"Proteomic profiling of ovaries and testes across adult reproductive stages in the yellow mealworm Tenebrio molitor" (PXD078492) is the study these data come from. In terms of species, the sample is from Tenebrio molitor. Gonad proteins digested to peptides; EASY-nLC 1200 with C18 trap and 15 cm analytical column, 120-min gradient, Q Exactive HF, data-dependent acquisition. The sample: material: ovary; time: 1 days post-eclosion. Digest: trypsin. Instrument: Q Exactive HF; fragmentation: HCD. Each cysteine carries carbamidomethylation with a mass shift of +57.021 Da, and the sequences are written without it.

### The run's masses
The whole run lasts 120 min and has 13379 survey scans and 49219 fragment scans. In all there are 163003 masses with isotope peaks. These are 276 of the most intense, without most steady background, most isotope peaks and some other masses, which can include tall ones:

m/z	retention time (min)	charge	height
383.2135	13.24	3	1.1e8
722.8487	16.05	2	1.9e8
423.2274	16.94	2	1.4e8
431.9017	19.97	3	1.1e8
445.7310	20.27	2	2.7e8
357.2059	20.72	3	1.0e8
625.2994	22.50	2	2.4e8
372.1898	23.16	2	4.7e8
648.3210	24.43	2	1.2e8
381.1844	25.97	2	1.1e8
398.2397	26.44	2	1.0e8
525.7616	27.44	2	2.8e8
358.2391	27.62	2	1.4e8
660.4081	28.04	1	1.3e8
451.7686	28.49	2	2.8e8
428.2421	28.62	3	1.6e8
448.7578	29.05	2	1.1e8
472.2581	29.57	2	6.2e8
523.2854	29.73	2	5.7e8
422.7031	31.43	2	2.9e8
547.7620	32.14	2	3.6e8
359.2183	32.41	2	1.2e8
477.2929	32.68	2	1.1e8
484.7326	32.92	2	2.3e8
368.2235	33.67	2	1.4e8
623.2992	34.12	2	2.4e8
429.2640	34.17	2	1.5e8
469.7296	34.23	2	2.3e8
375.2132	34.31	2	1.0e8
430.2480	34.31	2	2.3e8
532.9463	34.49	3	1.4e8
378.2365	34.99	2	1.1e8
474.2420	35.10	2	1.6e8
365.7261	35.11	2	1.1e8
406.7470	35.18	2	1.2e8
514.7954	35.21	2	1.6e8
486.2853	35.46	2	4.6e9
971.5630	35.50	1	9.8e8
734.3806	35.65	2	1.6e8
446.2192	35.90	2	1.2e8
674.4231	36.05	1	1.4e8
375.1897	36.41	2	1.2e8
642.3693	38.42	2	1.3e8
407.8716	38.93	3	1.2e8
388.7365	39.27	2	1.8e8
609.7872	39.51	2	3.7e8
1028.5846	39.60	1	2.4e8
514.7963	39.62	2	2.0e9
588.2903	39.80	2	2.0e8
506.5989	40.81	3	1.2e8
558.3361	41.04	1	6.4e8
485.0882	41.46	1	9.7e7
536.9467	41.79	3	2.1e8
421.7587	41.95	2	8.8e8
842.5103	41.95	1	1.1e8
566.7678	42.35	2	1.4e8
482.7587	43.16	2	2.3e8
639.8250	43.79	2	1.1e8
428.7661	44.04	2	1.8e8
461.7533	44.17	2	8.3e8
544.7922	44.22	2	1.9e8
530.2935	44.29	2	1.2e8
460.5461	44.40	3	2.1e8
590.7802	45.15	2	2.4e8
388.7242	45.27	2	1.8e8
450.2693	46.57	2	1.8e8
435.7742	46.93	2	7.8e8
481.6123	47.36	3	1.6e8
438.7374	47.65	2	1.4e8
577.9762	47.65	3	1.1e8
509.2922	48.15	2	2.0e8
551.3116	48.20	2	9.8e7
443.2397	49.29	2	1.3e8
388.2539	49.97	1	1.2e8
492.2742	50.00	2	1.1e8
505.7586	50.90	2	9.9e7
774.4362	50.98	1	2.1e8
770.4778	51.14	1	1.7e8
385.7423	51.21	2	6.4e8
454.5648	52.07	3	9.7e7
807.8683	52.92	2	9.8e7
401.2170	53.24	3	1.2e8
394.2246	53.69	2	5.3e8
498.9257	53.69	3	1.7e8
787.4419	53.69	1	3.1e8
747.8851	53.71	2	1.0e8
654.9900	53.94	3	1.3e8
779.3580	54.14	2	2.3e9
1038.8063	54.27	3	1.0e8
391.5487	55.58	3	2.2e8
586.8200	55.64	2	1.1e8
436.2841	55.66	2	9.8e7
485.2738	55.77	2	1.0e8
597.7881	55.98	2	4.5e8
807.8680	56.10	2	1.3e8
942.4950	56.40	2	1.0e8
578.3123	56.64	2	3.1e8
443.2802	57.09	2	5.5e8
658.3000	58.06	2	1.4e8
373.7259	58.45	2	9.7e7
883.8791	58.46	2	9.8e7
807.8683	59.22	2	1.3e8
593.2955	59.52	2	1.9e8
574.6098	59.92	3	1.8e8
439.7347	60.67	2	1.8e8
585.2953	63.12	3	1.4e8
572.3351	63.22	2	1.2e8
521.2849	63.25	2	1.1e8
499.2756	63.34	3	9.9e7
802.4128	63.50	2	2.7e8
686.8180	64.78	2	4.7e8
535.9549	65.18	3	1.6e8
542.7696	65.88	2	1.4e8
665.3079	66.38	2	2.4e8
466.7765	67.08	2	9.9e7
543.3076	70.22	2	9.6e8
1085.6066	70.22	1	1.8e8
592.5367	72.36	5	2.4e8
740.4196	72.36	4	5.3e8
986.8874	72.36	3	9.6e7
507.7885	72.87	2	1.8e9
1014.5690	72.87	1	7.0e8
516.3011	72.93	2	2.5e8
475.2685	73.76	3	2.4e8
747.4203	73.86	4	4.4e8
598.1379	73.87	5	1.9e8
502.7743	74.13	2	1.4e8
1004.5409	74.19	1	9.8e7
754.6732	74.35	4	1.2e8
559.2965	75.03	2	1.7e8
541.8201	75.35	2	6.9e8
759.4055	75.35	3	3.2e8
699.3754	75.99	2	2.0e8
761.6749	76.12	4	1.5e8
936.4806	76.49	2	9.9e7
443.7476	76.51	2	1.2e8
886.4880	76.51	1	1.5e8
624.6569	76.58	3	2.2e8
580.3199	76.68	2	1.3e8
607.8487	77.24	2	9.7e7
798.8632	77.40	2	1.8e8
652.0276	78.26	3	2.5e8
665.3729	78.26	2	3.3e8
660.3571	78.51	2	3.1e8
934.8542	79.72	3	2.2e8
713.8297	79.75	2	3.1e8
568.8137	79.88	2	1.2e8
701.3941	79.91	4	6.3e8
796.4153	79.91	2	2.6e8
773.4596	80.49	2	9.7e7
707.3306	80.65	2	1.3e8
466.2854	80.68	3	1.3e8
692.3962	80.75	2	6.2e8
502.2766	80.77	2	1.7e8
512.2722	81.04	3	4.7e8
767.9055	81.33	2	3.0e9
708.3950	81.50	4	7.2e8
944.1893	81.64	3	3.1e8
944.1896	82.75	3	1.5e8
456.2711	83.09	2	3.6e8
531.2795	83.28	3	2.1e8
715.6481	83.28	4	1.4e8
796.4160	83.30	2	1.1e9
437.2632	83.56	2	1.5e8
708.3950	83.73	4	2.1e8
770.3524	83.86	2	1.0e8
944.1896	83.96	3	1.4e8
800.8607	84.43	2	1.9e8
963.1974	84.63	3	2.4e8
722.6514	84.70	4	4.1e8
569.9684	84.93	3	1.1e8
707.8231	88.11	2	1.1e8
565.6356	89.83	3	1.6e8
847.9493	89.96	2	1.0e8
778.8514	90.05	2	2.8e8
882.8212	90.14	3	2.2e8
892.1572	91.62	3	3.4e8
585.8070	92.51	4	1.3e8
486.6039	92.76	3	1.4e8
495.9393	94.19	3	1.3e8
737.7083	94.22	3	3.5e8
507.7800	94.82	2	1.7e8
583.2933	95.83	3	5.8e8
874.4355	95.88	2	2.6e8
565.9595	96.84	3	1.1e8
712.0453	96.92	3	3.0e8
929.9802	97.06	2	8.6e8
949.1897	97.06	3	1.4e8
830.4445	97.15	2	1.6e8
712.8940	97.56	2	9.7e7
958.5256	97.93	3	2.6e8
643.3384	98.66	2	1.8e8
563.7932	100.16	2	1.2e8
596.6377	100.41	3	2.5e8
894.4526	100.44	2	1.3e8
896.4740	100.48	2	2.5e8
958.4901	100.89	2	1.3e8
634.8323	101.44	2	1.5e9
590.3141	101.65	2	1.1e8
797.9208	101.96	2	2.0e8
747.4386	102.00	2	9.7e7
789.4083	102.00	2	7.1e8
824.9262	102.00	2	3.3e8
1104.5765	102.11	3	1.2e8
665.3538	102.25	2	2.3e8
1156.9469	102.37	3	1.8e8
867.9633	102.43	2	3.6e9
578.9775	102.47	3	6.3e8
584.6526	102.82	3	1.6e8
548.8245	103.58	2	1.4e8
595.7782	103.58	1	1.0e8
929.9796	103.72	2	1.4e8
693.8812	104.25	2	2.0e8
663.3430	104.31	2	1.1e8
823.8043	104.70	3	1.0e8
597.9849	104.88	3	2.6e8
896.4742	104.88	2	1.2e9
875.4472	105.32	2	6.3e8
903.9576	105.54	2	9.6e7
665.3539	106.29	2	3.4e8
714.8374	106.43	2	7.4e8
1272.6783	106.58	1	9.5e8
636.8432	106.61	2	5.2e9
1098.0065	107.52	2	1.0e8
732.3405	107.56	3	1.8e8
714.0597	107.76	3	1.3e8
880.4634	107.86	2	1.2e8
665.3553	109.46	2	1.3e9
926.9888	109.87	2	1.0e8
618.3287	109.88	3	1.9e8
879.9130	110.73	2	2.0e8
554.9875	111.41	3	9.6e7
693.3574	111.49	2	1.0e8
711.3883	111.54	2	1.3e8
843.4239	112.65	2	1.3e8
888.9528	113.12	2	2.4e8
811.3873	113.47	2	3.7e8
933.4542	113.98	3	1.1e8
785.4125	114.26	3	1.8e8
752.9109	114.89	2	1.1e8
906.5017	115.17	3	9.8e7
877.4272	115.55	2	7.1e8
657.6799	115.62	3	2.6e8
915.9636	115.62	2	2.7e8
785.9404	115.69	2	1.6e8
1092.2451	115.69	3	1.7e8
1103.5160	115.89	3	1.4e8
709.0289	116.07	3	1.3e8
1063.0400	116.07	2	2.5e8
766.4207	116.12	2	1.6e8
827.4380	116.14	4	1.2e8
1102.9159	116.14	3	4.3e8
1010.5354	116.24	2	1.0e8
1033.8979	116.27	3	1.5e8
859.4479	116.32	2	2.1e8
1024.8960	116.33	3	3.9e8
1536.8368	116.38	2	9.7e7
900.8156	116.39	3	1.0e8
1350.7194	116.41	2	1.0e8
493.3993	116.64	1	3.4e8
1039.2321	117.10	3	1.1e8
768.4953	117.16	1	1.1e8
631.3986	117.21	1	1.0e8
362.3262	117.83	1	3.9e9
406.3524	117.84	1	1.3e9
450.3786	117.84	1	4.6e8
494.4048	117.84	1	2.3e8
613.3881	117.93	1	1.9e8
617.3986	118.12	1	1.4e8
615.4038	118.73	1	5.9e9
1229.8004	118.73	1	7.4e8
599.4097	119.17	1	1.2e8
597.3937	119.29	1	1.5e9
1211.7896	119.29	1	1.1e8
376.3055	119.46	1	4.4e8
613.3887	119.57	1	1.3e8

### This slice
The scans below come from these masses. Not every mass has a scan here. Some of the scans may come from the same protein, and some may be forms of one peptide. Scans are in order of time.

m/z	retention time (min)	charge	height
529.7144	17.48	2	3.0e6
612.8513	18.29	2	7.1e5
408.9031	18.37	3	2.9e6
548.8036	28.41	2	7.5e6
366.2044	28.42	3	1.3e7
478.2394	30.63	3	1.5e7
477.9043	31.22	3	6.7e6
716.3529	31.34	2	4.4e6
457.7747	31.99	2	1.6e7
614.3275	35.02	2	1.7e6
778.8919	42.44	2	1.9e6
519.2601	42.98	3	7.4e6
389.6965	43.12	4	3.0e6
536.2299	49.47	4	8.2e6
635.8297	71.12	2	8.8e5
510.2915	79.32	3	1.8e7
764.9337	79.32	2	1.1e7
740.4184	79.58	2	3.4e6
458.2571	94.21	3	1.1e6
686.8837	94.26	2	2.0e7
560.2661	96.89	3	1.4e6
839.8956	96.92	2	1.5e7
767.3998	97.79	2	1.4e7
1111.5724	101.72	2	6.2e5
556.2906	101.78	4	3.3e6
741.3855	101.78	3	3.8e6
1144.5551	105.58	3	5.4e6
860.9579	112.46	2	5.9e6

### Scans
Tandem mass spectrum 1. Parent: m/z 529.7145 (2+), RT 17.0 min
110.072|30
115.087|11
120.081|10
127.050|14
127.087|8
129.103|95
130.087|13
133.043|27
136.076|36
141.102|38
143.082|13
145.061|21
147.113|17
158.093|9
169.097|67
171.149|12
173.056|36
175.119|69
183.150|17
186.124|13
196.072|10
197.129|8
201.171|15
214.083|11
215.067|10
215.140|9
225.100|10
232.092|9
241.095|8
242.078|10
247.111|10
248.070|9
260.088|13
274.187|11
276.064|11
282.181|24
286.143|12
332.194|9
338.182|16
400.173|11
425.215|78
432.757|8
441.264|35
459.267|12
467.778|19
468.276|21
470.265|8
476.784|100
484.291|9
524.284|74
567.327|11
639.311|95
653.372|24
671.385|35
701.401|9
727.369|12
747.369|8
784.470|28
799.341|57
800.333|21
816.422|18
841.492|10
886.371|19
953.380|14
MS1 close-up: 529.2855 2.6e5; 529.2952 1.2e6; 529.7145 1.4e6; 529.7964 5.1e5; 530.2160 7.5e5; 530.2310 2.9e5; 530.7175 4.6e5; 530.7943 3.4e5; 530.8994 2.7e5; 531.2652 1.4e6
Peak assignments:
639.311: y(5)
425.215: y(3)
524.284: y(4)
175.119: y(1)
799.341: y(6)
136.076: imm. Y
173.056: b(2)
133.043: imm. C(cam)
145.061: a(2)
886.371: y(7)
338.182: y(2)
260.088: b(3)
400.173: y(6)²⁺
242.078: b(3)-H2O
232.092: a(3)
158.093: y(1)-NH3
ID: DGSCDVSYR - 99%

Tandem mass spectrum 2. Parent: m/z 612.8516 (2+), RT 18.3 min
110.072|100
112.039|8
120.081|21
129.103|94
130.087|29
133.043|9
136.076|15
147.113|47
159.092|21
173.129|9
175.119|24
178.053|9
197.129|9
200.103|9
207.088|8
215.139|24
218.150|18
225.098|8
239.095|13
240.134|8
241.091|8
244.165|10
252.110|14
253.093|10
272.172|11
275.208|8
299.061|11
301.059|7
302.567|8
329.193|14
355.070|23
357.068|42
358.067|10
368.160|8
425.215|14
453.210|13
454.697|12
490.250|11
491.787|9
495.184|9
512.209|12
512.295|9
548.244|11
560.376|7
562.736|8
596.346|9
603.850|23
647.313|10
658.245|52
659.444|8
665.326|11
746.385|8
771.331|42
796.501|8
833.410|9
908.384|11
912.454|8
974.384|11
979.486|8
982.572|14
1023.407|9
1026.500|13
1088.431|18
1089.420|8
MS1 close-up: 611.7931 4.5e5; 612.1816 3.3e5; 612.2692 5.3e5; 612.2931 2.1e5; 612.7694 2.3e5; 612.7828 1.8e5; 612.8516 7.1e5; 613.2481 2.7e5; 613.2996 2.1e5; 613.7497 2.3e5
Peak assignments:
110.072: imm. H
129.103: y(1)-H2O
147.113: y(1)
130.087: y(1)-NH3
215.139: a(2)
603.850: parent-H2O²⁺
982.572: y(9)
665.326: b(6)
548.244: b(5)-H2O
647.313: b(6)-H2O
833.410: b(8)-H2O
491.787: y(9)²⁺
746.385: b(7)-H2O
796.501: y(7)
275.208: y(2)
659.444: y(6)
560.376: y(5)
ID: EIGEHVVSVKK - 99%
Probable second peptide in the scan: VTDHIYCCR, charge 2, m/z 612.27; its peaks: y(1) 175.119, b(4) 453.210, y(3) 495.184, y(4) 658.245, y(5) 771.331, y(6) 908.384, y(7) 1023.407

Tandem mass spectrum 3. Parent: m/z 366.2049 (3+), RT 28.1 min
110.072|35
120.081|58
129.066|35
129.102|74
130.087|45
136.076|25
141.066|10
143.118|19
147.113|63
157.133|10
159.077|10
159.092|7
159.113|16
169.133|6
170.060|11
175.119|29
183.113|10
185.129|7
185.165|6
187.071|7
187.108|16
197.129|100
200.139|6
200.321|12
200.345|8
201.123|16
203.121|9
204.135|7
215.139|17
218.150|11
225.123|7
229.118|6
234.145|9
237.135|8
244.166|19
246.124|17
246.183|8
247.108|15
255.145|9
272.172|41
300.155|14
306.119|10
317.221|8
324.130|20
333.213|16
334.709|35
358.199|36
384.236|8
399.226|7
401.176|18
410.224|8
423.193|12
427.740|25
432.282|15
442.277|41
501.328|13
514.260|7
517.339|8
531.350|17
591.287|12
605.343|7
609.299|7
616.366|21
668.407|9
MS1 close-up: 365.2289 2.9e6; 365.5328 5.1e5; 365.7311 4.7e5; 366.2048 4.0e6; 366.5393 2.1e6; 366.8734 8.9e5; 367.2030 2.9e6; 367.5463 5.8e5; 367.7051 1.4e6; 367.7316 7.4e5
Relative to scan 2, the neutral mass is about 128.10 Da lighter. Shared peaks include that scan's y(1). Moved by the same mass, divided by the ion's charge: that scan's y(5) to 432.282 (y(4) here), y(6) to 531.350 (y(5) here), y(7) to 668.407 (y(6) here), y(9)²⁺ to 427.740 (y(8)²⁺ here).
Peak assignments:
129.102: y(1)-H2O
147.113: y(1)
130.087: y(1)-NH3
110.072: imm. H
334.709: y(6)²⁺
427.740: y(8)²⁺
324.130: int GEH
215.139: a(2)
531.350: y(5)
333.213: y(3)
432.282: y(4)
300.155: b(3)
306.119: int GEH-H2O
668.407: y(6)
246.183: y(2)
225.123: b(2)-H2O
399.226: y(7)²⁺
ID: EIGEHVVSVK - 99%

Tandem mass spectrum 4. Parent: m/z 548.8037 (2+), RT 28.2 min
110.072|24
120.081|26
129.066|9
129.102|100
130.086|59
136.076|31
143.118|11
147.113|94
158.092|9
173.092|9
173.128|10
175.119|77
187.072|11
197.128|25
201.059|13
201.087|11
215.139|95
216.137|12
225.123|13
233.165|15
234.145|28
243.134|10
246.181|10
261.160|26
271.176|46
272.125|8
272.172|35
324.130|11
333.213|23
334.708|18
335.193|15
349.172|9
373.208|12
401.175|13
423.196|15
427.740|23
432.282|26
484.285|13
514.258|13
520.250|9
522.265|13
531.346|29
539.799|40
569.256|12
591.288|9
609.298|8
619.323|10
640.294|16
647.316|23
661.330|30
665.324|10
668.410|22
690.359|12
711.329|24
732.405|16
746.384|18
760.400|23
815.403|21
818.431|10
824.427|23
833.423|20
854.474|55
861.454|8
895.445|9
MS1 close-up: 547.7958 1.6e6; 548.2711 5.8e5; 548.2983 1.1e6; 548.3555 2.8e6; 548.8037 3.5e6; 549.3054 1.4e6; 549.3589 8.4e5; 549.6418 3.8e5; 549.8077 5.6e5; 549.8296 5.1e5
Same neutral mass as scan 3, in a different charge state and at about the same time. Recurring here: scan 3's y(1), y(2), y(3), y(4), y(5), y(6), y(6)²⁺ and y(8)²⁺.
Peak assignments:
129.102: y(1)-H2O
215.139: a(2)
147.113: y(1)
130.086: y(1)-NH3
854.474: y(8)
539.799: parent-H2O²⁺
531.346: y(5)
432.282: y(4)
110.072: imm. H
427.740: y(8)²⁺
333.213: y(3)
647.316: b(6)-H2O
668.410: y(6)
833.423: b(8)-H2O
746.384: b(7)-H2O
334.708: y(6)²⁺
423.196: int GEHV
225.123: b(2)-H2O
484.285: y(9)²⁺
187.072: int GE
324.130: int GEH
665.324: b(6)
246.181: y(2)
243.134: b(2)
ID: EIGEHVVSVK - 99%

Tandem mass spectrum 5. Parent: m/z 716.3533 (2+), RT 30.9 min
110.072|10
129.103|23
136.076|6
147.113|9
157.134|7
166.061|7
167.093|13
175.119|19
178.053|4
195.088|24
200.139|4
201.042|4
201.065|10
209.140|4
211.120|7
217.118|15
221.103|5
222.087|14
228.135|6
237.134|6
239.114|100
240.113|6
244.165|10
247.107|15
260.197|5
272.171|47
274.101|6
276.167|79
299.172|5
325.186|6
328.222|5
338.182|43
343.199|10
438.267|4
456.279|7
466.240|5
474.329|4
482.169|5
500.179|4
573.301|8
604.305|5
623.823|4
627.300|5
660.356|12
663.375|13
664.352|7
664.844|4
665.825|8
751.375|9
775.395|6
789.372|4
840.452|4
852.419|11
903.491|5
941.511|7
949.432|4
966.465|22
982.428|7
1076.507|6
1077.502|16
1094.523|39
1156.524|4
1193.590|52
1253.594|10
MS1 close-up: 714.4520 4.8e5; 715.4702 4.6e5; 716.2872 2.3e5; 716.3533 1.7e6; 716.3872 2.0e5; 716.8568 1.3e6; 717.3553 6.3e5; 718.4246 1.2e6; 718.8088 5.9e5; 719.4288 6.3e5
Peak assignments:
239.114: b(2)
276.167: y(2)
1193.590: y(10)
338.182: b(3)
1094.523: y(9)
966.465: y(8)
175.119: y(1)
1077.502: y(9)-NH3
852.419: y(7)
110.072: imm. H
751.375: y(6)
665.825: y(11)²⁺
211.120: a(2)
228.135: int VQ
1076.507: y(9)-H2O
237.134: int HV
466.240: b(4)
221.103: b(2)-H2O
604.305: y(5)
949.432: y(8)-NH3
209.140: int HV-CO
200.139: int VQ-CO
ID: THVQNTFNVDTR - 99%

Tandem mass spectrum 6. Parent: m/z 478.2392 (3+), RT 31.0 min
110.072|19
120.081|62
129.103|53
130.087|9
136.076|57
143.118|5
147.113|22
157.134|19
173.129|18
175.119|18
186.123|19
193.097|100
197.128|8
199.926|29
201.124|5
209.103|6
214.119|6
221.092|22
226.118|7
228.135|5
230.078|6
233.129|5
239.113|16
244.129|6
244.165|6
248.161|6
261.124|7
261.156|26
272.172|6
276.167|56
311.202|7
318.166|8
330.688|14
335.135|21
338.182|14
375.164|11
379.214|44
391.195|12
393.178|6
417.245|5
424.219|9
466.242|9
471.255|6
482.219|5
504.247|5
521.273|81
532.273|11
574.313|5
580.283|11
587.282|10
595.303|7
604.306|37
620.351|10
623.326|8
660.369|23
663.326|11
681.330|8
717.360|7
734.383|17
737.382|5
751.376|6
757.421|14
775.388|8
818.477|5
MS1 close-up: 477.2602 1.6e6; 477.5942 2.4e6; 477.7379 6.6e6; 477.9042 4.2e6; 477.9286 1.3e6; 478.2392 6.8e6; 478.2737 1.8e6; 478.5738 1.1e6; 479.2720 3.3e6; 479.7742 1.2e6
Peak assignments:
120.081: imm. F
276.167: y(2)
604.306: y(5)
110.072: imm. H
175.119: y(1)
239.113: b(2)
338.182: b(3)
391.195: y(3)
663.326: b(6)-H2O
580.283: b(5)
587.282: y(5)-NH3
466.242: b(4)
681.330: b(6)
751.376: y(6)
ID: THVQNTFNVDTR via the M+1 peak - 99%

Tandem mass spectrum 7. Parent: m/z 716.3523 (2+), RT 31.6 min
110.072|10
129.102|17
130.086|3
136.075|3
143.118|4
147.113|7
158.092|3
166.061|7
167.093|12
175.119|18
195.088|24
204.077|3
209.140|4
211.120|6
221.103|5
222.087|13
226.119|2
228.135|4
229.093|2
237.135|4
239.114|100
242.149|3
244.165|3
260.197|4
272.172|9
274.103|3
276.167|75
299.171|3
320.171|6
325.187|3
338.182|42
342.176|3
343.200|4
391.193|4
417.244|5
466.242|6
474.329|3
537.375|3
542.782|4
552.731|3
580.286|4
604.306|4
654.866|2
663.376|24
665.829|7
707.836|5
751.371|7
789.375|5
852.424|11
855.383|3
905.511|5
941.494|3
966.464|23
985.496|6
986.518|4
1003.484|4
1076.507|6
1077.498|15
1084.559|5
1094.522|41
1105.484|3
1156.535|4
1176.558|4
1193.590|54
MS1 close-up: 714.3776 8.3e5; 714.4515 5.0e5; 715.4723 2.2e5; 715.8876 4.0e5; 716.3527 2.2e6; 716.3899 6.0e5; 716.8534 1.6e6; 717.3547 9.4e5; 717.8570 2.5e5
The same precursor as scan 5. Shared peaks include that scan's y(2), y(5), y(6), y(7), y(8), y(9), y(10) and y(11)²⁺.
Peak assignments:
239.114: b(2)
276.167: y(2)
1193.590: y(10)
338.182: b(3)
1094.522: y(9)
966.464: y(8)
175.119: y(1)
1077.498: y(9)-NH3
852.424: y(7)
110.072: imm. H
665.829: y(11)²⁺
751.371: y(6)
211.120: a(2)
466.242: b(4)
1076.507: y(9)-H2O
320.171: b(3)-H2O
707.836: parent-NH3²⁺
221.103: b(2)-H2O
1176.558: y(10)-NH3
209.140: int HV-CO
391.193: y(3)
237.135: int HV
228.135: int VQ
1156.535: b(10)
604.306: y(5)
580.286: b(5)
158.092: y(1)-NH3
342.176: int VQN
ID: THVQNTFNVDTR - 99%

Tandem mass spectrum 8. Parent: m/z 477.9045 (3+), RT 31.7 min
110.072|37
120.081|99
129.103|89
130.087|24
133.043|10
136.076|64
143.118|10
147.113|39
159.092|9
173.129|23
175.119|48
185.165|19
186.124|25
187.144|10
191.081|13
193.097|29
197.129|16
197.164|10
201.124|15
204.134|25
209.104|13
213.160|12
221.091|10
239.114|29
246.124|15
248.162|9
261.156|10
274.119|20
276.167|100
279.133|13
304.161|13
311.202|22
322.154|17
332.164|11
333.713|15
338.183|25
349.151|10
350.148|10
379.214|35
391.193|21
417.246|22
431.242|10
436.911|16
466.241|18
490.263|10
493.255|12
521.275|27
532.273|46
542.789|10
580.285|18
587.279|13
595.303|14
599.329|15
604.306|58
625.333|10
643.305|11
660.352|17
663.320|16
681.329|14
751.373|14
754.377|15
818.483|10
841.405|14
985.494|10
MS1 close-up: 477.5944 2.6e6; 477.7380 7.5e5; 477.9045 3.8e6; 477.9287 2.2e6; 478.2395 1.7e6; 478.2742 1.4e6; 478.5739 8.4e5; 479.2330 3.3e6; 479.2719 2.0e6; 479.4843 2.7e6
The same neutral mass as scan 5, in a different charge state. The peaks in common include that scan's b(2), b(3), b(4), y(1), y(2), y(5) and y(6).
Peak assignments:
276.167: y(2)
120.081: imm. F
604.306: y(5)
175.119: y(1)
110.072: imm. H
239.114: b(2)
338.183: b(3)
391.193: y(3)
580.285: b(5)
466.241: b(4)
663.320: b(6)-H2O
681.329: b(6)
751.373: y(6)
587.279: y(5)-NH3
332.164: b(6)-H2O²⁺
490.263: y(4)
ID: THVQNTFNVDTR - 99%

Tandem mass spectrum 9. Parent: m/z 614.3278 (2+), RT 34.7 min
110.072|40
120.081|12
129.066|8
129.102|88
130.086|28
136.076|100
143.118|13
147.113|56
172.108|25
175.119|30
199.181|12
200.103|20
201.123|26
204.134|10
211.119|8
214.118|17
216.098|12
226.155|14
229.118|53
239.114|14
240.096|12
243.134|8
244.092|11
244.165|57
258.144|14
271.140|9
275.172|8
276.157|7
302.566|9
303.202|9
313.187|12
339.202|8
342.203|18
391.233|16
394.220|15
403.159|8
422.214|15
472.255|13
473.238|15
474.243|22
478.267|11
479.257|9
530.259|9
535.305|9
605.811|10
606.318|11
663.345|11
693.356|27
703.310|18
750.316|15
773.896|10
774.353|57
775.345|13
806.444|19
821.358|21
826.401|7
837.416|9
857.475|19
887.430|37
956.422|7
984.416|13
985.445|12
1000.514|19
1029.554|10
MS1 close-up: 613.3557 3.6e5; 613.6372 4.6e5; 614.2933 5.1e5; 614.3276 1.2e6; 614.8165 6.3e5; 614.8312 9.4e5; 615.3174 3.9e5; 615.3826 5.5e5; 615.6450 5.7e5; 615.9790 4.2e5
Peak assignments:
129.102: y(1)-H2O
147.113: y(1)
110.072: imm. H
130.086: y(1)-NH3
693.356: y(6)
806.444: y(7)
391.233: y(3)
422.214: b(4)
394.220: a(4)
472.255: y(8)²⁺
143.118: a(2)
120.081: imm. F
478.267: y(4)
606.318: parent-NH3²⁺ iso1
605.811: parent-NH3²⁺
837.416: b(8)
535.305: b(5)
ID: LGNHITNSPFK - 98%
Probable second peptide in the scan: VEIIANDQGNR, charge 2, m/z 614.82; its peaks: y(1) 175.119, b(2) 229.118, b(3) 342.203, y(4) 474.243, y(6) 703.310, y(7) 774.353, y(8) 887.430, y(9) 1000.514

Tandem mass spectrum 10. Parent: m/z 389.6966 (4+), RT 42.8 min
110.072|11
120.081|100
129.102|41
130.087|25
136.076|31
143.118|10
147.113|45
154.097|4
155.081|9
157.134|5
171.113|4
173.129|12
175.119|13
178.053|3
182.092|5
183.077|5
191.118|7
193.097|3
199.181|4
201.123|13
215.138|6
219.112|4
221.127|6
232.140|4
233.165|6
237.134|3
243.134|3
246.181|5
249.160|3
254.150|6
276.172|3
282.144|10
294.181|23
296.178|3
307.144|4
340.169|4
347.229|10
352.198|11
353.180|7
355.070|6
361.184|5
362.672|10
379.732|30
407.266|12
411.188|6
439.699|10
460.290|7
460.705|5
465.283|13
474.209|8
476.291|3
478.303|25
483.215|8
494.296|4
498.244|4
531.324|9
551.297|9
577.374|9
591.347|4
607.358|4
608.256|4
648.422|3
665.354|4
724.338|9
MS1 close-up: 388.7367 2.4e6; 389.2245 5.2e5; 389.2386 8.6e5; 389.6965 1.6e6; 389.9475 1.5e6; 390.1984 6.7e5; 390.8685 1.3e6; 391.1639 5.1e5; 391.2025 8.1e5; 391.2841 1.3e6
Peak assignments:
120.081: imm. F
147.113: y(1)
129.102: y(1)-H2O
130.087: y(1)-NH3
110.072: imm. H
347.229: y(3)
439.699: b(8)²⁺
474.209: b(9)-H2O²⁺
483.215: b(9)²⁺
191.118: a(2)
411.188: b(7)²⁺
246.181: y(2)
608.256: b(5)
494.296: y(4)
219.112: b(2)
591.347: y(5)
296.178: y(5)²⁺
476.291: y(4)-H2O
ID: FADHHVNGSPFTVK - 99%

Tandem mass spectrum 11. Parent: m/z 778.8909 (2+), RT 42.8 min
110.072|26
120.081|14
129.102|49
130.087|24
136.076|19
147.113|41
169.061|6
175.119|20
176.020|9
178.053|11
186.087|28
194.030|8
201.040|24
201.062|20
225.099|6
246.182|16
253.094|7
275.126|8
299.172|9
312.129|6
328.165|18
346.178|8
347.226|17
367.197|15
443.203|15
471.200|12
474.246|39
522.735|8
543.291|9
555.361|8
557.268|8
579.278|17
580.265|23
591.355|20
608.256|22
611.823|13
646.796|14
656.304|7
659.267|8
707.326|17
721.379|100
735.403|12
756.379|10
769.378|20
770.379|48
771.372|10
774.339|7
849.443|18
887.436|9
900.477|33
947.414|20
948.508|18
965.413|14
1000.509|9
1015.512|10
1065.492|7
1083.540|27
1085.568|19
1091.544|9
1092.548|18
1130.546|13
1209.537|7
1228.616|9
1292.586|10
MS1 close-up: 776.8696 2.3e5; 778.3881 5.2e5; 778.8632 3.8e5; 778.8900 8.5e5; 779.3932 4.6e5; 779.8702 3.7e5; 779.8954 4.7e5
Peak assignments:
129.102: y(1)-H2O
147.113: y(1)
110.072: imm. H
130.087: y(1)-NH3
580.265: a(5)
608.256: b(5)
769.378: parent-H2O²⁺
947.414: b(9)-H2O
591.355: y(5)
1085.568: y(10)
849.443: y(8)
328.165: int PFT-H2O
948.508: y(9)
707.326: b(6)
347.226: y(3)
246.182: y(2)
443.203: a(4)
120.081: imm. F
965.413: b(9)
646.796: b(12)-H2O²⁺
611.823: y(11)²⁺
471.200: b(4)
735.403: y(7)
1292.586: b(12)-H2O
543.291: y(10)²⁺
346.178: int PFT
522.735: b(10)-H2O²⁺
1209.537: b(11)
ID: FADHHVNGSPFTVK via the M+1 peak - 99%

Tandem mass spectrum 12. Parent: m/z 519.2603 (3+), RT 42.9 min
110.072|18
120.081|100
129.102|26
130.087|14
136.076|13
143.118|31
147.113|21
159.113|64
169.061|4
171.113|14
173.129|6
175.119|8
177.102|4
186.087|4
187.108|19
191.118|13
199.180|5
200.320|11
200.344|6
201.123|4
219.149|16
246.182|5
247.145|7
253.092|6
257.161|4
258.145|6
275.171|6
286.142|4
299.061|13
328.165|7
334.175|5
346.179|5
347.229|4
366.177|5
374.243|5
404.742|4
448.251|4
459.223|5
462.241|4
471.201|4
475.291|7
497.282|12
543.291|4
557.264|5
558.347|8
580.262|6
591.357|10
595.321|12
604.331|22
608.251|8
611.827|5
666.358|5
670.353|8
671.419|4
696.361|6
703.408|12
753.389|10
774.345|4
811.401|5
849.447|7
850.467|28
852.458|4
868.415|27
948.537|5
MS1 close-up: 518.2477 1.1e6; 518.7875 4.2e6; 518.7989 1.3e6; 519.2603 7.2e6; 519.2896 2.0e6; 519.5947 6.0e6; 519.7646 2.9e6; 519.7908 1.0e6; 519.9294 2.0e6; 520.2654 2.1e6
The same neutral mass as scan 10, in a different charge state and at about the same time. Recurring here: scan 10's b(5), y(1), y(2), y(3) and y(5).
Peak assignments:
120.081: imm. F
129.102: y(1)-H2O
147.113: y(1)
110.072: imm. H
130.087: y(1)-NH3
191.118: a(2)
591.357: y(5)
608.251: b(5)
328.165: int PFT-H2O
849.447: y(8)
580.262: a(5)
346.179: int PFT
246.182: y(2)
611.827: y(11)²⁺
347.229: y(3)
543.291: y(10)²⁺
471.201: b(4)
ID: FADHHVNGSPFTVK - 99%

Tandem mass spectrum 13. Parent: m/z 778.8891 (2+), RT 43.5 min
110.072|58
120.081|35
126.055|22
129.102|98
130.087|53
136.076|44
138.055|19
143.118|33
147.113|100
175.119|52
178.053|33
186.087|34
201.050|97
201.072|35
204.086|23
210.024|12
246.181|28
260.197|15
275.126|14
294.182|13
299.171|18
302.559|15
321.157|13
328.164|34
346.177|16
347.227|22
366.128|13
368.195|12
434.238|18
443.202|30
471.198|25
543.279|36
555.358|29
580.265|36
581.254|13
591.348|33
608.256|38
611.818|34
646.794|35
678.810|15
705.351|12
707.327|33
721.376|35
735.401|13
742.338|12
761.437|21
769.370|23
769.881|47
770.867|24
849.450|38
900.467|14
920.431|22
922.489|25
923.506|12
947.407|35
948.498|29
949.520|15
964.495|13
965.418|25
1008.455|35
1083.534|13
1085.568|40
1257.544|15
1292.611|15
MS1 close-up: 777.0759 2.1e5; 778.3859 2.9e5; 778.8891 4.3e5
Peak assignments:
147.113: y(1)
129.102: y(1)-H2O
110.072: imm. H
130.087: y(1)-NH3
1085.568: y(10)
849.450: y(8)
608.256: b(5)
580.265: a(5)
947.407: b(9)-H2O
120.081: imm. F
646.794: b(12)-H2O²⁺
328.164: int PFT-H2O
611.818: y(11)²⁺
591.348: y(5)
707.327: b(6)
443.202: a(4)
246.181: y(2)
965.418: b(9)
471.198: b(4)
769.370: parent-H2O²⁺
347.227: y(3)
346.177: int PFT
735.401: y(7)
ID: FADHHVNGSPFTVK via the M+1 peak - 99%

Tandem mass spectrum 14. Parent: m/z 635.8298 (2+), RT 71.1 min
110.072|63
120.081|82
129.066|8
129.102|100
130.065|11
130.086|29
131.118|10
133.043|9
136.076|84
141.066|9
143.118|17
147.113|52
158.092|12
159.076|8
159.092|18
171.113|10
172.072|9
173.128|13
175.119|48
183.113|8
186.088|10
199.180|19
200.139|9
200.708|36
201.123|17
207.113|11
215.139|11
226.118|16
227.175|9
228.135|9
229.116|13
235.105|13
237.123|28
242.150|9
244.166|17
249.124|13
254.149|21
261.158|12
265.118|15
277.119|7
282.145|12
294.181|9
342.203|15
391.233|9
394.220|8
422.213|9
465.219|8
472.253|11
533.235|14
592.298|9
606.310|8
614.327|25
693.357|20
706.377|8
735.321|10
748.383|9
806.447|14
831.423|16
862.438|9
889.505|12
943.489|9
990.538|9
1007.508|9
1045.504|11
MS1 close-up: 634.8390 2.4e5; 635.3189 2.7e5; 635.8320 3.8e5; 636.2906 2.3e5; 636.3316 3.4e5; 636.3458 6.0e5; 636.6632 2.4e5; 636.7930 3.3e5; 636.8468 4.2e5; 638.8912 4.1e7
Against scan 9, this peptide measures about 43.00 Da heavier. The peaks in common include scan 9's y(1), y(3), y(6), y(7) and y(8)²⁺. Shifted by that mass: scan 9's b(4) to 465.219.
Peak assignments:
129.102: a(1)
120.081: imm. F
110.072: imm. H
147.113: y(1)
130.086: y(1)-NH3
693.357: y(6)
806.447: y(7)
472.253: y(8)²⁺
391.233: y(3)
422.213: int GNHI
943.489: y(8)
294.181: y(2)
465.219: b(4)
ID: [Carbamyl]-LGNHITNSPFK - 75%

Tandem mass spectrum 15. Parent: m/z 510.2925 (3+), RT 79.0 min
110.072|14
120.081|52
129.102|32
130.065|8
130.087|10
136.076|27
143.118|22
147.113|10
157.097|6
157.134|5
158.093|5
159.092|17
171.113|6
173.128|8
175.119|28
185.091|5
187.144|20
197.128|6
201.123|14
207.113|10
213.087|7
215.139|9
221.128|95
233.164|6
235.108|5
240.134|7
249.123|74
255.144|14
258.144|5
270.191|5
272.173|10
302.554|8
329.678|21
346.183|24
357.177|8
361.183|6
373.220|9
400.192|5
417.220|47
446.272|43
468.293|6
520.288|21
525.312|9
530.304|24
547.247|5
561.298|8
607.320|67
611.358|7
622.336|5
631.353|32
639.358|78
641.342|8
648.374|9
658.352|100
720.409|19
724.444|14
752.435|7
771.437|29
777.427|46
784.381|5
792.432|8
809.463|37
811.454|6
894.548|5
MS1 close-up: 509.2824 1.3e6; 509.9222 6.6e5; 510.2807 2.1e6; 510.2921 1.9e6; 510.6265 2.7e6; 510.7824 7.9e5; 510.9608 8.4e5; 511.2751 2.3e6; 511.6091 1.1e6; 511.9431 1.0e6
Peak assignments:
639.358: b(6)
607.320: y(5)
120.081: imm. F
777.427: y(7)
809.463: b(8)
175.119: y(1)
520.288: y(4)
720.409: y(6)
724.444: a(7)
255.144: y(2)-NH3
272.173: y(2)
373.220: y(3)
525.312: b(5)
792.432: b(8)-NH3
240.134: int GIS-H2O
611.358: a(6)
752.435: b(7)
468.293: b(4)
622.336: b(6)-NH3
158.093: y(1)-NH3
270.191: b(2)
258.144: int GIS
ID: RLPTGNIGISFTPR - 99%
Probable second peptide in the scan: QDILTSSGVTLAGNR, charge 3, m/z 511.27; its peaks: y(3) 346.183, b(3) 357.177, y(4) 417.220, y(5) 530.304, y(6) 631.353

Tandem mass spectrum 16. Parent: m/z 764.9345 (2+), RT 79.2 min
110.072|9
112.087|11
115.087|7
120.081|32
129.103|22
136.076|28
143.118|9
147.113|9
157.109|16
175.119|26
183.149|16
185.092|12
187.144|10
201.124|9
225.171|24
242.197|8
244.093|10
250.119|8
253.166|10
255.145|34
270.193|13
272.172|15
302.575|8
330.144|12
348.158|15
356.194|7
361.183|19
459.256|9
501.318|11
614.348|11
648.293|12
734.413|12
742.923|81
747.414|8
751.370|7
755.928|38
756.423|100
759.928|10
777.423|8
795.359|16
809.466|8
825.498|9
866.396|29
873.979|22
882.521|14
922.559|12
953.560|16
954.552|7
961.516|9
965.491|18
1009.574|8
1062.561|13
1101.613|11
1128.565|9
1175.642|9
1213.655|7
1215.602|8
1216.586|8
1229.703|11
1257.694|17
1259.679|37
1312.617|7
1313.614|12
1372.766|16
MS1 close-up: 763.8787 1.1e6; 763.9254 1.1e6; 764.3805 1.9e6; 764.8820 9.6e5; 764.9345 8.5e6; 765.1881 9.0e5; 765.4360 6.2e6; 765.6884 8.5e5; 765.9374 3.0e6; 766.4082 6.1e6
The same neutral mass as scan 15, in a different charge state and at about the same time. The peaks in common include scan 15's b(2), b(8), y(1), y(2) and y(7).
Peak assignments:
756.423: parent-NH3²⁺
755.928: parent-H2O²⁺
1259.679: y(12)
255.145: y(2)-NH3
120.081: imm. F
175.119: y(1)
1257.694: b(12)
1372.766: y(13)
157.109: y(1)-H2O
272.172: y(2)
270.193: b(2)
922.559: b(9)
1229.703: a(12)
112.087: imm. R-NH3
253.166: b(2)-NH3
777.423: y(7)
242.197: a(2)
809.466: b(8)
1009.574: b(10)
356.194: y(3)-NH3
ID: RLPTGNIGISFTPR - 99%

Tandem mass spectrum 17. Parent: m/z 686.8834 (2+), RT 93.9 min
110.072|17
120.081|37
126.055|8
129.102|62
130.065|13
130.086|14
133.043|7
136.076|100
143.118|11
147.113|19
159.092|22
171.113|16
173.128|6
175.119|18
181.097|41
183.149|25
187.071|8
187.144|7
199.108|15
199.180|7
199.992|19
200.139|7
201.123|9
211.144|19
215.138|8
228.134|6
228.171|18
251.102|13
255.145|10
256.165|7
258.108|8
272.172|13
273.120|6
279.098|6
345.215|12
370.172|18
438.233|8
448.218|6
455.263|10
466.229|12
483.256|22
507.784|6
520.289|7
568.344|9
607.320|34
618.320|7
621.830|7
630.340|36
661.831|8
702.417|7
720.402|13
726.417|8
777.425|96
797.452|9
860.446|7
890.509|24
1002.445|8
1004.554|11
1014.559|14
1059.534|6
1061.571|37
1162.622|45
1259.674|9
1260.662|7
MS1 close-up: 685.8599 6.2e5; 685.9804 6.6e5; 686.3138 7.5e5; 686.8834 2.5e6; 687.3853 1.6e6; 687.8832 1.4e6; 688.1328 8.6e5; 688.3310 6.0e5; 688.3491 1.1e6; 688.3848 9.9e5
Compared with scan 16, the neutral mass is about 156.10 Da lighter. The peaks in common include scan 16's y(1), y(2), y(7) and y(12).
Peak assignments:
777.425: y(7)
1162.622: y(11)
181.097: int PT-H2O
120.081: imm. F
1061.571: y(10)
630.340: y(12)²⁺
607.320: y(5)
183.149: a(2)
890.509: y(8)
483.256: b(5)
211.144: b(2)
175.119: y(1)
370.172: int PTGN
171.113: int IG
199.108: int PT
720.402: y(6)
272.172: y(2)
466.229: b(5)-NH3
143.118: int IG-CO
1004.554: y(9)
255.145: y(2)-NH3
455.263: a(5)
201.123: int IS
1259.674: y(12)
621.830: y(12)-NH3²⁺
520.289: y(4)
200.139: int NI-CO
273.120: int TGN
228.134: int NI
173.128: int IS-CO
ID: LPTGNIGISFTPR - 99%

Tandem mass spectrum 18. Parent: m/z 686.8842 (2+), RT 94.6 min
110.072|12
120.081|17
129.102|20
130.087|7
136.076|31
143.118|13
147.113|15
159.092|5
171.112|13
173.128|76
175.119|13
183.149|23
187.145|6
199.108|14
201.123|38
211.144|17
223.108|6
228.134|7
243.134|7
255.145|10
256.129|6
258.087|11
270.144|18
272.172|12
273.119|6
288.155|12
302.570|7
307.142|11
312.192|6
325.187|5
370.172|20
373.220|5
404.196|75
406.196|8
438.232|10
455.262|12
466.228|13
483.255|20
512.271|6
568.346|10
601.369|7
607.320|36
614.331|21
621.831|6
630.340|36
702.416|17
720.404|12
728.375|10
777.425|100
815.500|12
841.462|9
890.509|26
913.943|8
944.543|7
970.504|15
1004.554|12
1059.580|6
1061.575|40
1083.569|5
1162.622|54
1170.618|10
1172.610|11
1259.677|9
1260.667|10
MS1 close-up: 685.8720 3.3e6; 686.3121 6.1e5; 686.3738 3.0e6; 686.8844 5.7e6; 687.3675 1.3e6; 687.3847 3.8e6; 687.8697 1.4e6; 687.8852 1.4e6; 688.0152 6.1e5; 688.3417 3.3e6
Same precursor as scan 17. The peaks in common include that scan's y(6), y(7), y(8), y(9), y(10), y(11), y(12) and y(12)²⁺.
Peak assignments:
777.425: y(7)
173.128: int IS-CO
1162.622: y(11)
1061.575: y(10)
201.123: int IS
630.340: y(12)²⁺
607.320: y(5)
890.509: y(8)
183.149: a(2)
483.255: b(5)
370.172: int PTGN
120.081: imm. F
211.144: b(2)
199.108: int PT
171.112: int IG
175.119: y(1)
143.118: int IG-CO
466.228: b(5)-NH3
272.172: y(2)
720.404: y(6)
455.262: a(5)
1004.554: y(9)
255.145: y(2)-NH3
1259.677: y(12)
228.134: int NI
621.831: y(12)-NH3²⁺
312.192: b(3)
256.129: int PTG
273.119: int TGN
373.220: y(3)
ID: LPTGNIGISFTPR - 99%

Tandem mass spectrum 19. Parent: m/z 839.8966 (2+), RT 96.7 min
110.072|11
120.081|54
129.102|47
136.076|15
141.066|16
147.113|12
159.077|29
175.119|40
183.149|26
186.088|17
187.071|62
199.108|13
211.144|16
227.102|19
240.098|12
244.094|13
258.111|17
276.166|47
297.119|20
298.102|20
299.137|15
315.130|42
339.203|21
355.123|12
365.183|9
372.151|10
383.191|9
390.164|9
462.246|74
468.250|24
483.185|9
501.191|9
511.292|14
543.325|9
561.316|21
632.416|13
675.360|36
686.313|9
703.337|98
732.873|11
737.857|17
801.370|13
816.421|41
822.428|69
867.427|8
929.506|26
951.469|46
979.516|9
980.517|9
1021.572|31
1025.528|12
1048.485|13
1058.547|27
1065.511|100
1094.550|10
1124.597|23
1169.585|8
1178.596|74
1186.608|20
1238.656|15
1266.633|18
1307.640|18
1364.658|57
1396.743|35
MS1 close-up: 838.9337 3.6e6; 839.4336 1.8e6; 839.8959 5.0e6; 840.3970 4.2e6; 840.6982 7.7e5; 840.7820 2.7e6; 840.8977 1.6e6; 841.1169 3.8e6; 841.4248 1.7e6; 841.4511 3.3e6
Peak assignments:
1065.511: y(8)
462.246: y(3)
1178.596: y(9)
822.428: y(6)
187.071: b(2)
1364.658: y(11)
120.081: imm. F
276.166: y(2)
951.469: y(7)
315.130: b(3)
175.119: y(1)
675.360: y(5)
159.077: a(2)
561.316: y(4)
298.102: b(3)-NH3
297.119: b(3)-H2O
1307.640: y(10)
258.111: int EQ
737.857: y(12)-H2O²⁺
186.088: int QG
244.094: int NE
1048.485: y(8)-NH3
240.098: int EQ-H2O
355.123: b(4)-NH3
372.151: b(4)
501.191: b(5)
483.185: b(5)-H2O
ID: GEQGELNEFNVWTR - 99%
Probable second peptide in the scan: ISKVDPANEAVPIQEILPNSETR, charge 3, m/z 840.78; its peaks: y(6) 703.337, y(7) 816.421, y(8) 929.506, b(10) 1025.528, y(9) 1058.547, b(11) 1124.597, y(10) 1186.608, y(12) 1396.743

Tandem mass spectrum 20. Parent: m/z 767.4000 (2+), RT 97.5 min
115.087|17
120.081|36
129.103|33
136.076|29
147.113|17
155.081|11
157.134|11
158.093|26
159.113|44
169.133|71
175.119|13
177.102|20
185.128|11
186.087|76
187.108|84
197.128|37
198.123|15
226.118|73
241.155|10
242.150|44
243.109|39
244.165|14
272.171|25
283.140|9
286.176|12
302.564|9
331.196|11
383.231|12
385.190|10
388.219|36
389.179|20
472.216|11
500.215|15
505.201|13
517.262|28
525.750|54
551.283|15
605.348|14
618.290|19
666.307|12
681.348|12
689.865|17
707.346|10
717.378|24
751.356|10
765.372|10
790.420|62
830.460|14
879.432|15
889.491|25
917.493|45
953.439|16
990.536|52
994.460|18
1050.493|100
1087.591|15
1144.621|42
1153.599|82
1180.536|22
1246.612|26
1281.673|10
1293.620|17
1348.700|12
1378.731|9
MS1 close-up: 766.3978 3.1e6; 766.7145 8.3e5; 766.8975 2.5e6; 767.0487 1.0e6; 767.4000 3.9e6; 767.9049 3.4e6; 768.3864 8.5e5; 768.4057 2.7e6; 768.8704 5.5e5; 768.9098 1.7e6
Peak assignments:
186.087: b(2)
917.493: y(9)
1144.621: y(12)
243.109: b(3)
388.219: y(4)
120.081: imm. F
129.103: y(1)-H2O
517.262: y(5)
158.093: a(2)
717.378: y(7)
147.113: y(1)
1087.591: y(11)
830.460: y(8)
1348.700: y(14)
331.196: y(3)
ID: NAGFGGLSLSIEGPSK - 99%
Probable second peptide in the scan: GVPQYTVGQYGIPR, charge 2, m/z 767.90; its peaks: y(1) 175.119, y(2) 272.171, y(7) 790.420, y(8) 889.491, y(9) 990.536, y(10) 1153.599

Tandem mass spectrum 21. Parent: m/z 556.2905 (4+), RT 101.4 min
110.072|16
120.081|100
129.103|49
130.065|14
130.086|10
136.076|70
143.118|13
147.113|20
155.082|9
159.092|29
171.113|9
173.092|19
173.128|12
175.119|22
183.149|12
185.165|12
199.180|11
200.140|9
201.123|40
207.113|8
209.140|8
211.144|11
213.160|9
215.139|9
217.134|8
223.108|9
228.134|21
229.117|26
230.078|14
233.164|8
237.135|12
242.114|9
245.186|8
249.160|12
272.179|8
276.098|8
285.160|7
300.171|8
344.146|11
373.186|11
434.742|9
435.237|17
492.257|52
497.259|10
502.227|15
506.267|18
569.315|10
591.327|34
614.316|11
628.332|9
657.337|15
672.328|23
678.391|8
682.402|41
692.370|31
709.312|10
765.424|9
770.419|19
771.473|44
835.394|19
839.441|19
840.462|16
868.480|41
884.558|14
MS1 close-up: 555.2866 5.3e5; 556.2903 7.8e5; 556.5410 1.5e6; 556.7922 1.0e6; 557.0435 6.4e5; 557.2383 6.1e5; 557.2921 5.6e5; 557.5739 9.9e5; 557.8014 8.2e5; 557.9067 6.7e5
Peak assignments:
120.081: imm. F
136.076: imm. Y
492.257: y(4)
591.327: y(5)
692.370: y(6)
175.119: y(1)
839.441: y(7)
770.419: b(6)
506.267: b(9)²⁺
435.237: y(3)
110.072: imm. H
657.337: b(5)
373.186: int PFQ
497.259: b(9)-H2O²⁺
242.114: int PGS
628.332: b(11)²⁺
ID: YKDIHIPGSPFQFTVGPYR - 99%

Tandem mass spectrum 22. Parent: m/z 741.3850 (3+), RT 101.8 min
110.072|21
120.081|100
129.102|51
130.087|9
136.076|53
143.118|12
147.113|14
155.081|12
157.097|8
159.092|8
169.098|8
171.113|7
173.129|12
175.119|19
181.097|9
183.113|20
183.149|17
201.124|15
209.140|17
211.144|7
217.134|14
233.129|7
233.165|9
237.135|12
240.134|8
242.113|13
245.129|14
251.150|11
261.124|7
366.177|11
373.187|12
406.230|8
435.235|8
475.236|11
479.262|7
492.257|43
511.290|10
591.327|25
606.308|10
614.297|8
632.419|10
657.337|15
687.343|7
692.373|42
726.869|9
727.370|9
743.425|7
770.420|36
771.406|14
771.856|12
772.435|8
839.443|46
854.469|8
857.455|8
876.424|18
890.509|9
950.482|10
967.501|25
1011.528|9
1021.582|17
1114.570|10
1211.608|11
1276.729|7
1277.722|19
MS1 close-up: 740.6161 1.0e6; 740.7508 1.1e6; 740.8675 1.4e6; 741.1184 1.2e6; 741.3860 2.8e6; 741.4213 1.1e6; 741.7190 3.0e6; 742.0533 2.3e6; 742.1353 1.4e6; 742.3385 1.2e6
The same neutral mass as scan 21, in a different charge state and at about the same time. The peaks in common include that scan's b(5), b(6), y(1), y(3), y(4), y(5), y(6) and y(7).
Peak assignments:
120.081: imm. F
136.076: imm. Y
129.102: int VG-CO
839.443: y(7)
492.257: y(4)
692.373: y(6)
770.420: b(6)
591.327: y(5)
967.501: y(8)
110.072: imm. H
183.113: int TV-H2O
175.119: y(1)
183.149: int IP-CO
657.337: b(5)
201.124: int TV
245.129: int PF
217.134: int PF-CO
242.113: int PGS
373.187: int PFQ
173.129: int TV-CO
155.081: int PG
366.177: int DIH
251.150: int IH
1114.570: y(9)
950.482: y(8)-NH3
727.370: y(13)²⁺ iso1
726.869: y(13)²⁺
1011.528: b(9)
435.235: y(3)
614.297: int PGSPFQ
157.097: int VG
479.262: int DIHI
211.144: int IP
233.129: int PY-CO
261.124: int PY
ID: YKDIHIPGSPFQFTVGPYR - 98%

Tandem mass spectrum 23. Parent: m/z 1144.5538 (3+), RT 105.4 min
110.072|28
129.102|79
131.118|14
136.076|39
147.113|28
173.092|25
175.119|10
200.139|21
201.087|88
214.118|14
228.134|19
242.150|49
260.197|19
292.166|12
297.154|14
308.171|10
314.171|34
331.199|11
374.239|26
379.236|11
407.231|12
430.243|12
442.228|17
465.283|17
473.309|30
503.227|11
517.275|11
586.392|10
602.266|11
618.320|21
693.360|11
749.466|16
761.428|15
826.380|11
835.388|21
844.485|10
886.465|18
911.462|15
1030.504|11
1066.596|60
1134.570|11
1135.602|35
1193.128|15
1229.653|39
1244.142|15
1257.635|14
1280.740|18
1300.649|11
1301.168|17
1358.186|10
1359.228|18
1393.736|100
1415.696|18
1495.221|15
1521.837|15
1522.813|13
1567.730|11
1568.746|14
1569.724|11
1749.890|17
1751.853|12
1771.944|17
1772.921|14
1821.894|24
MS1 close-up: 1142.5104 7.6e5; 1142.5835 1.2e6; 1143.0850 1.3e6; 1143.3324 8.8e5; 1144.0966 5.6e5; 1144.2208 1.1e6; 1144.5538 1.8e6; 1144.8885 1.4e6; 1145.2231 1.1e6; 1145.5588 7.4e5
Peak assignments:
1393.736: y(12)
201.087: b(2)
129.102: y(1)-H2O
1066.596: y(9)
242.150: int IQ
136.076: imm. Y
1135.602: y(20)²⁺
314.171: b(3)
473.309: y(4)
147.113: y(1)
374.239: y(3)
173.092: a(2)
200.139: int LN-CO
228.134: int LN
260.197: y(2)
886.465: y(15)²⁺
1771.944: y(15)
442.228: b(4)
749.466: y(6)
1495.221: y(26)²⁺
761.428: y(13)²⁺
1193.128: y(21)²⁺
1521.837: y(13)
214.118: int VN
292.166: int YK
1300.649: y(23)²⁺
602.266: b(5)
693.360: int PGYYIV
1358.186: y(24)²⁺
586.392: y(5)
ID: AEIQCNDNTDGTLNISYKPTEPGYYIVNLK via the M+1 peak - 95%

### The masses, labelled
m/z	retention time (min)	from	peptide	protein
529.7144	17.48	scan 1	DGSCDVSYR	Calponin-homology (CH) domain-containing protein (A0A8J6HDC3)
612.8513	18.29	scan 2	EIGEHVVSVKK	Calponin-homology (CH) domain-containing protein (A0A8J6HDC3)
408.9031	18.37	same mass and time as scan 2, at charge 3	EIGEHVVSVKK	Calponin-homology (CH) domain-containing protein (A0A8J6HDC3)
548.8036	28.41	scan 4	EIGEHVVSVK	Calponin-homology (CH) domain-containing protein (A0A8J6HDC3)
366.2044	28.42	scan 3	EIGEHVVSVK	Calponin-homology (CH) domain-containing protein (A0A8J6HDC3)
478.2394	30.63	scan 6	THVQNTFNVDTR via the M+1 peak	Calponin-homology (CH) domain-containing protein (A0A8J6HDC3)
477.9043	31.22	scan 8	THVQNTFNVDTR	Calponin-homology (CH) domain-containing protein (A0A8J6HDC3)
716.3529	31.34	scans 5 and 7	THVQNTFNVDTR	Calponin-homology (CH) domain-containing protein (A0A8J6HDC3)
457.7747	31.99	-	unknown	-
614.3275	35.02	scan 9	LGNHITNSPFK	Calponin-homology (CH) domain-containing protein (A0A8J6HDC3)
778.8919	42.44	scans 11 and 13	FADHHVNGSPFTVK via the M+1 peak	Calponin-homology (CH) domain-containing protein (A0A8J6HDC3)
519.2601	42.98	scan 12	FADHHVNGSPFTVK	Calponin-homology (CH) domain-containing protein (A0A8J6HDC3)
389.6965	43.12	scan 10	FADHHVNGSPFTVK	Calponin-homology (CH) domain-containing protein (A0A8J6HDC3)
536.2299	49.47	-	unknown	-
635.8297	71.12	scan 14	[Carbamyl]-LGNHITNSPFK (uncertain)	Calponin-homology (CH) domain-containing protein (A0A8J6HDC3), if the peptide is right
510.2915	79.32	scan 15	RLPTGNIGISFTPR	Calponin-homology (CH) domain-containing protein (A0A8J6HDC3)
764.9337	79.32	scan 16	RLPTGNIGISFTPR	Calponin-homology (CH) domain-containing protein (A0A8J6HDC3)
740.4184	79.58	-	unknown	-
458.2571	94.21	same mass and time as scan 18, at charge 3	LPTGNIGISFTPR	Calponin-homology (CH) domain-containing protein (A0A8J6HDC3)
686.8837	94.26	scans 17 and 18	LPTGNIGISFTPR	Calponin-homology (CH) domain-containing protein (A0A8J6HDC3)
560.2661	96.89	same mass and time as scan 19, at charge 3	GEQGELNEFNVWTR	Calponin-homology (CH) domain-containing protein (A0A8J6HDC3)
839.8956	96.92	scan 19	GEQGELNEFNVWTR	Calponin-homology (CH) domain-containing protein (A0A8J6HDC3)
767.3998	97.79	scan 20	NAGFGGLSLSIEGPSK	Calponin-homology (CH) domain-containing protein (A0A8J6HDC3)
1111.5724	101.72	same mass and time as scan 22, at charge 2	YKDIHIPGSPFQFTVGPYR	Calponin-homology (CH) domain-containing protein (A0A8J6HDC3)
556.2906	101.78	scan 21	YKDIHIPGSPFQFTVGPYR	Calponin-homology (CH) domain-containing protein (A0A8J6HDC3)
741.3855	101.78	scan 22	YKDIHIPGSPFQFTVGPYR	Calponin-homology (CH) domain-containing protein (A0A8J6HDC3)
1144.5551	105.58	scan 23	AEIQCNDNTDGTLNISYKPTEPGYYIVNLK via the M+1 peak	Calponin-homology (CH) domain-containing protein (A0A8J6HDC3)
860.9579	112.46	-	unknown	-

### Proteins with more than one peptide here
- Scans 1, 2, 3, 4, 5, 6, 7, 8, 9, 10, 11, 12, 13, 15, 16, 17, 18, 19, 20, 21, 22 and 23: 12 peptides of Calponin-homology (CH) domain-containing protein (GEV33_006062, A0A8J6HDC3). These scans cover residues 1869-1904, 1930-2001, 2086-2104, 2121-2134 and 2160-2168 of its 2642 residues. Scan 14 may belong here too.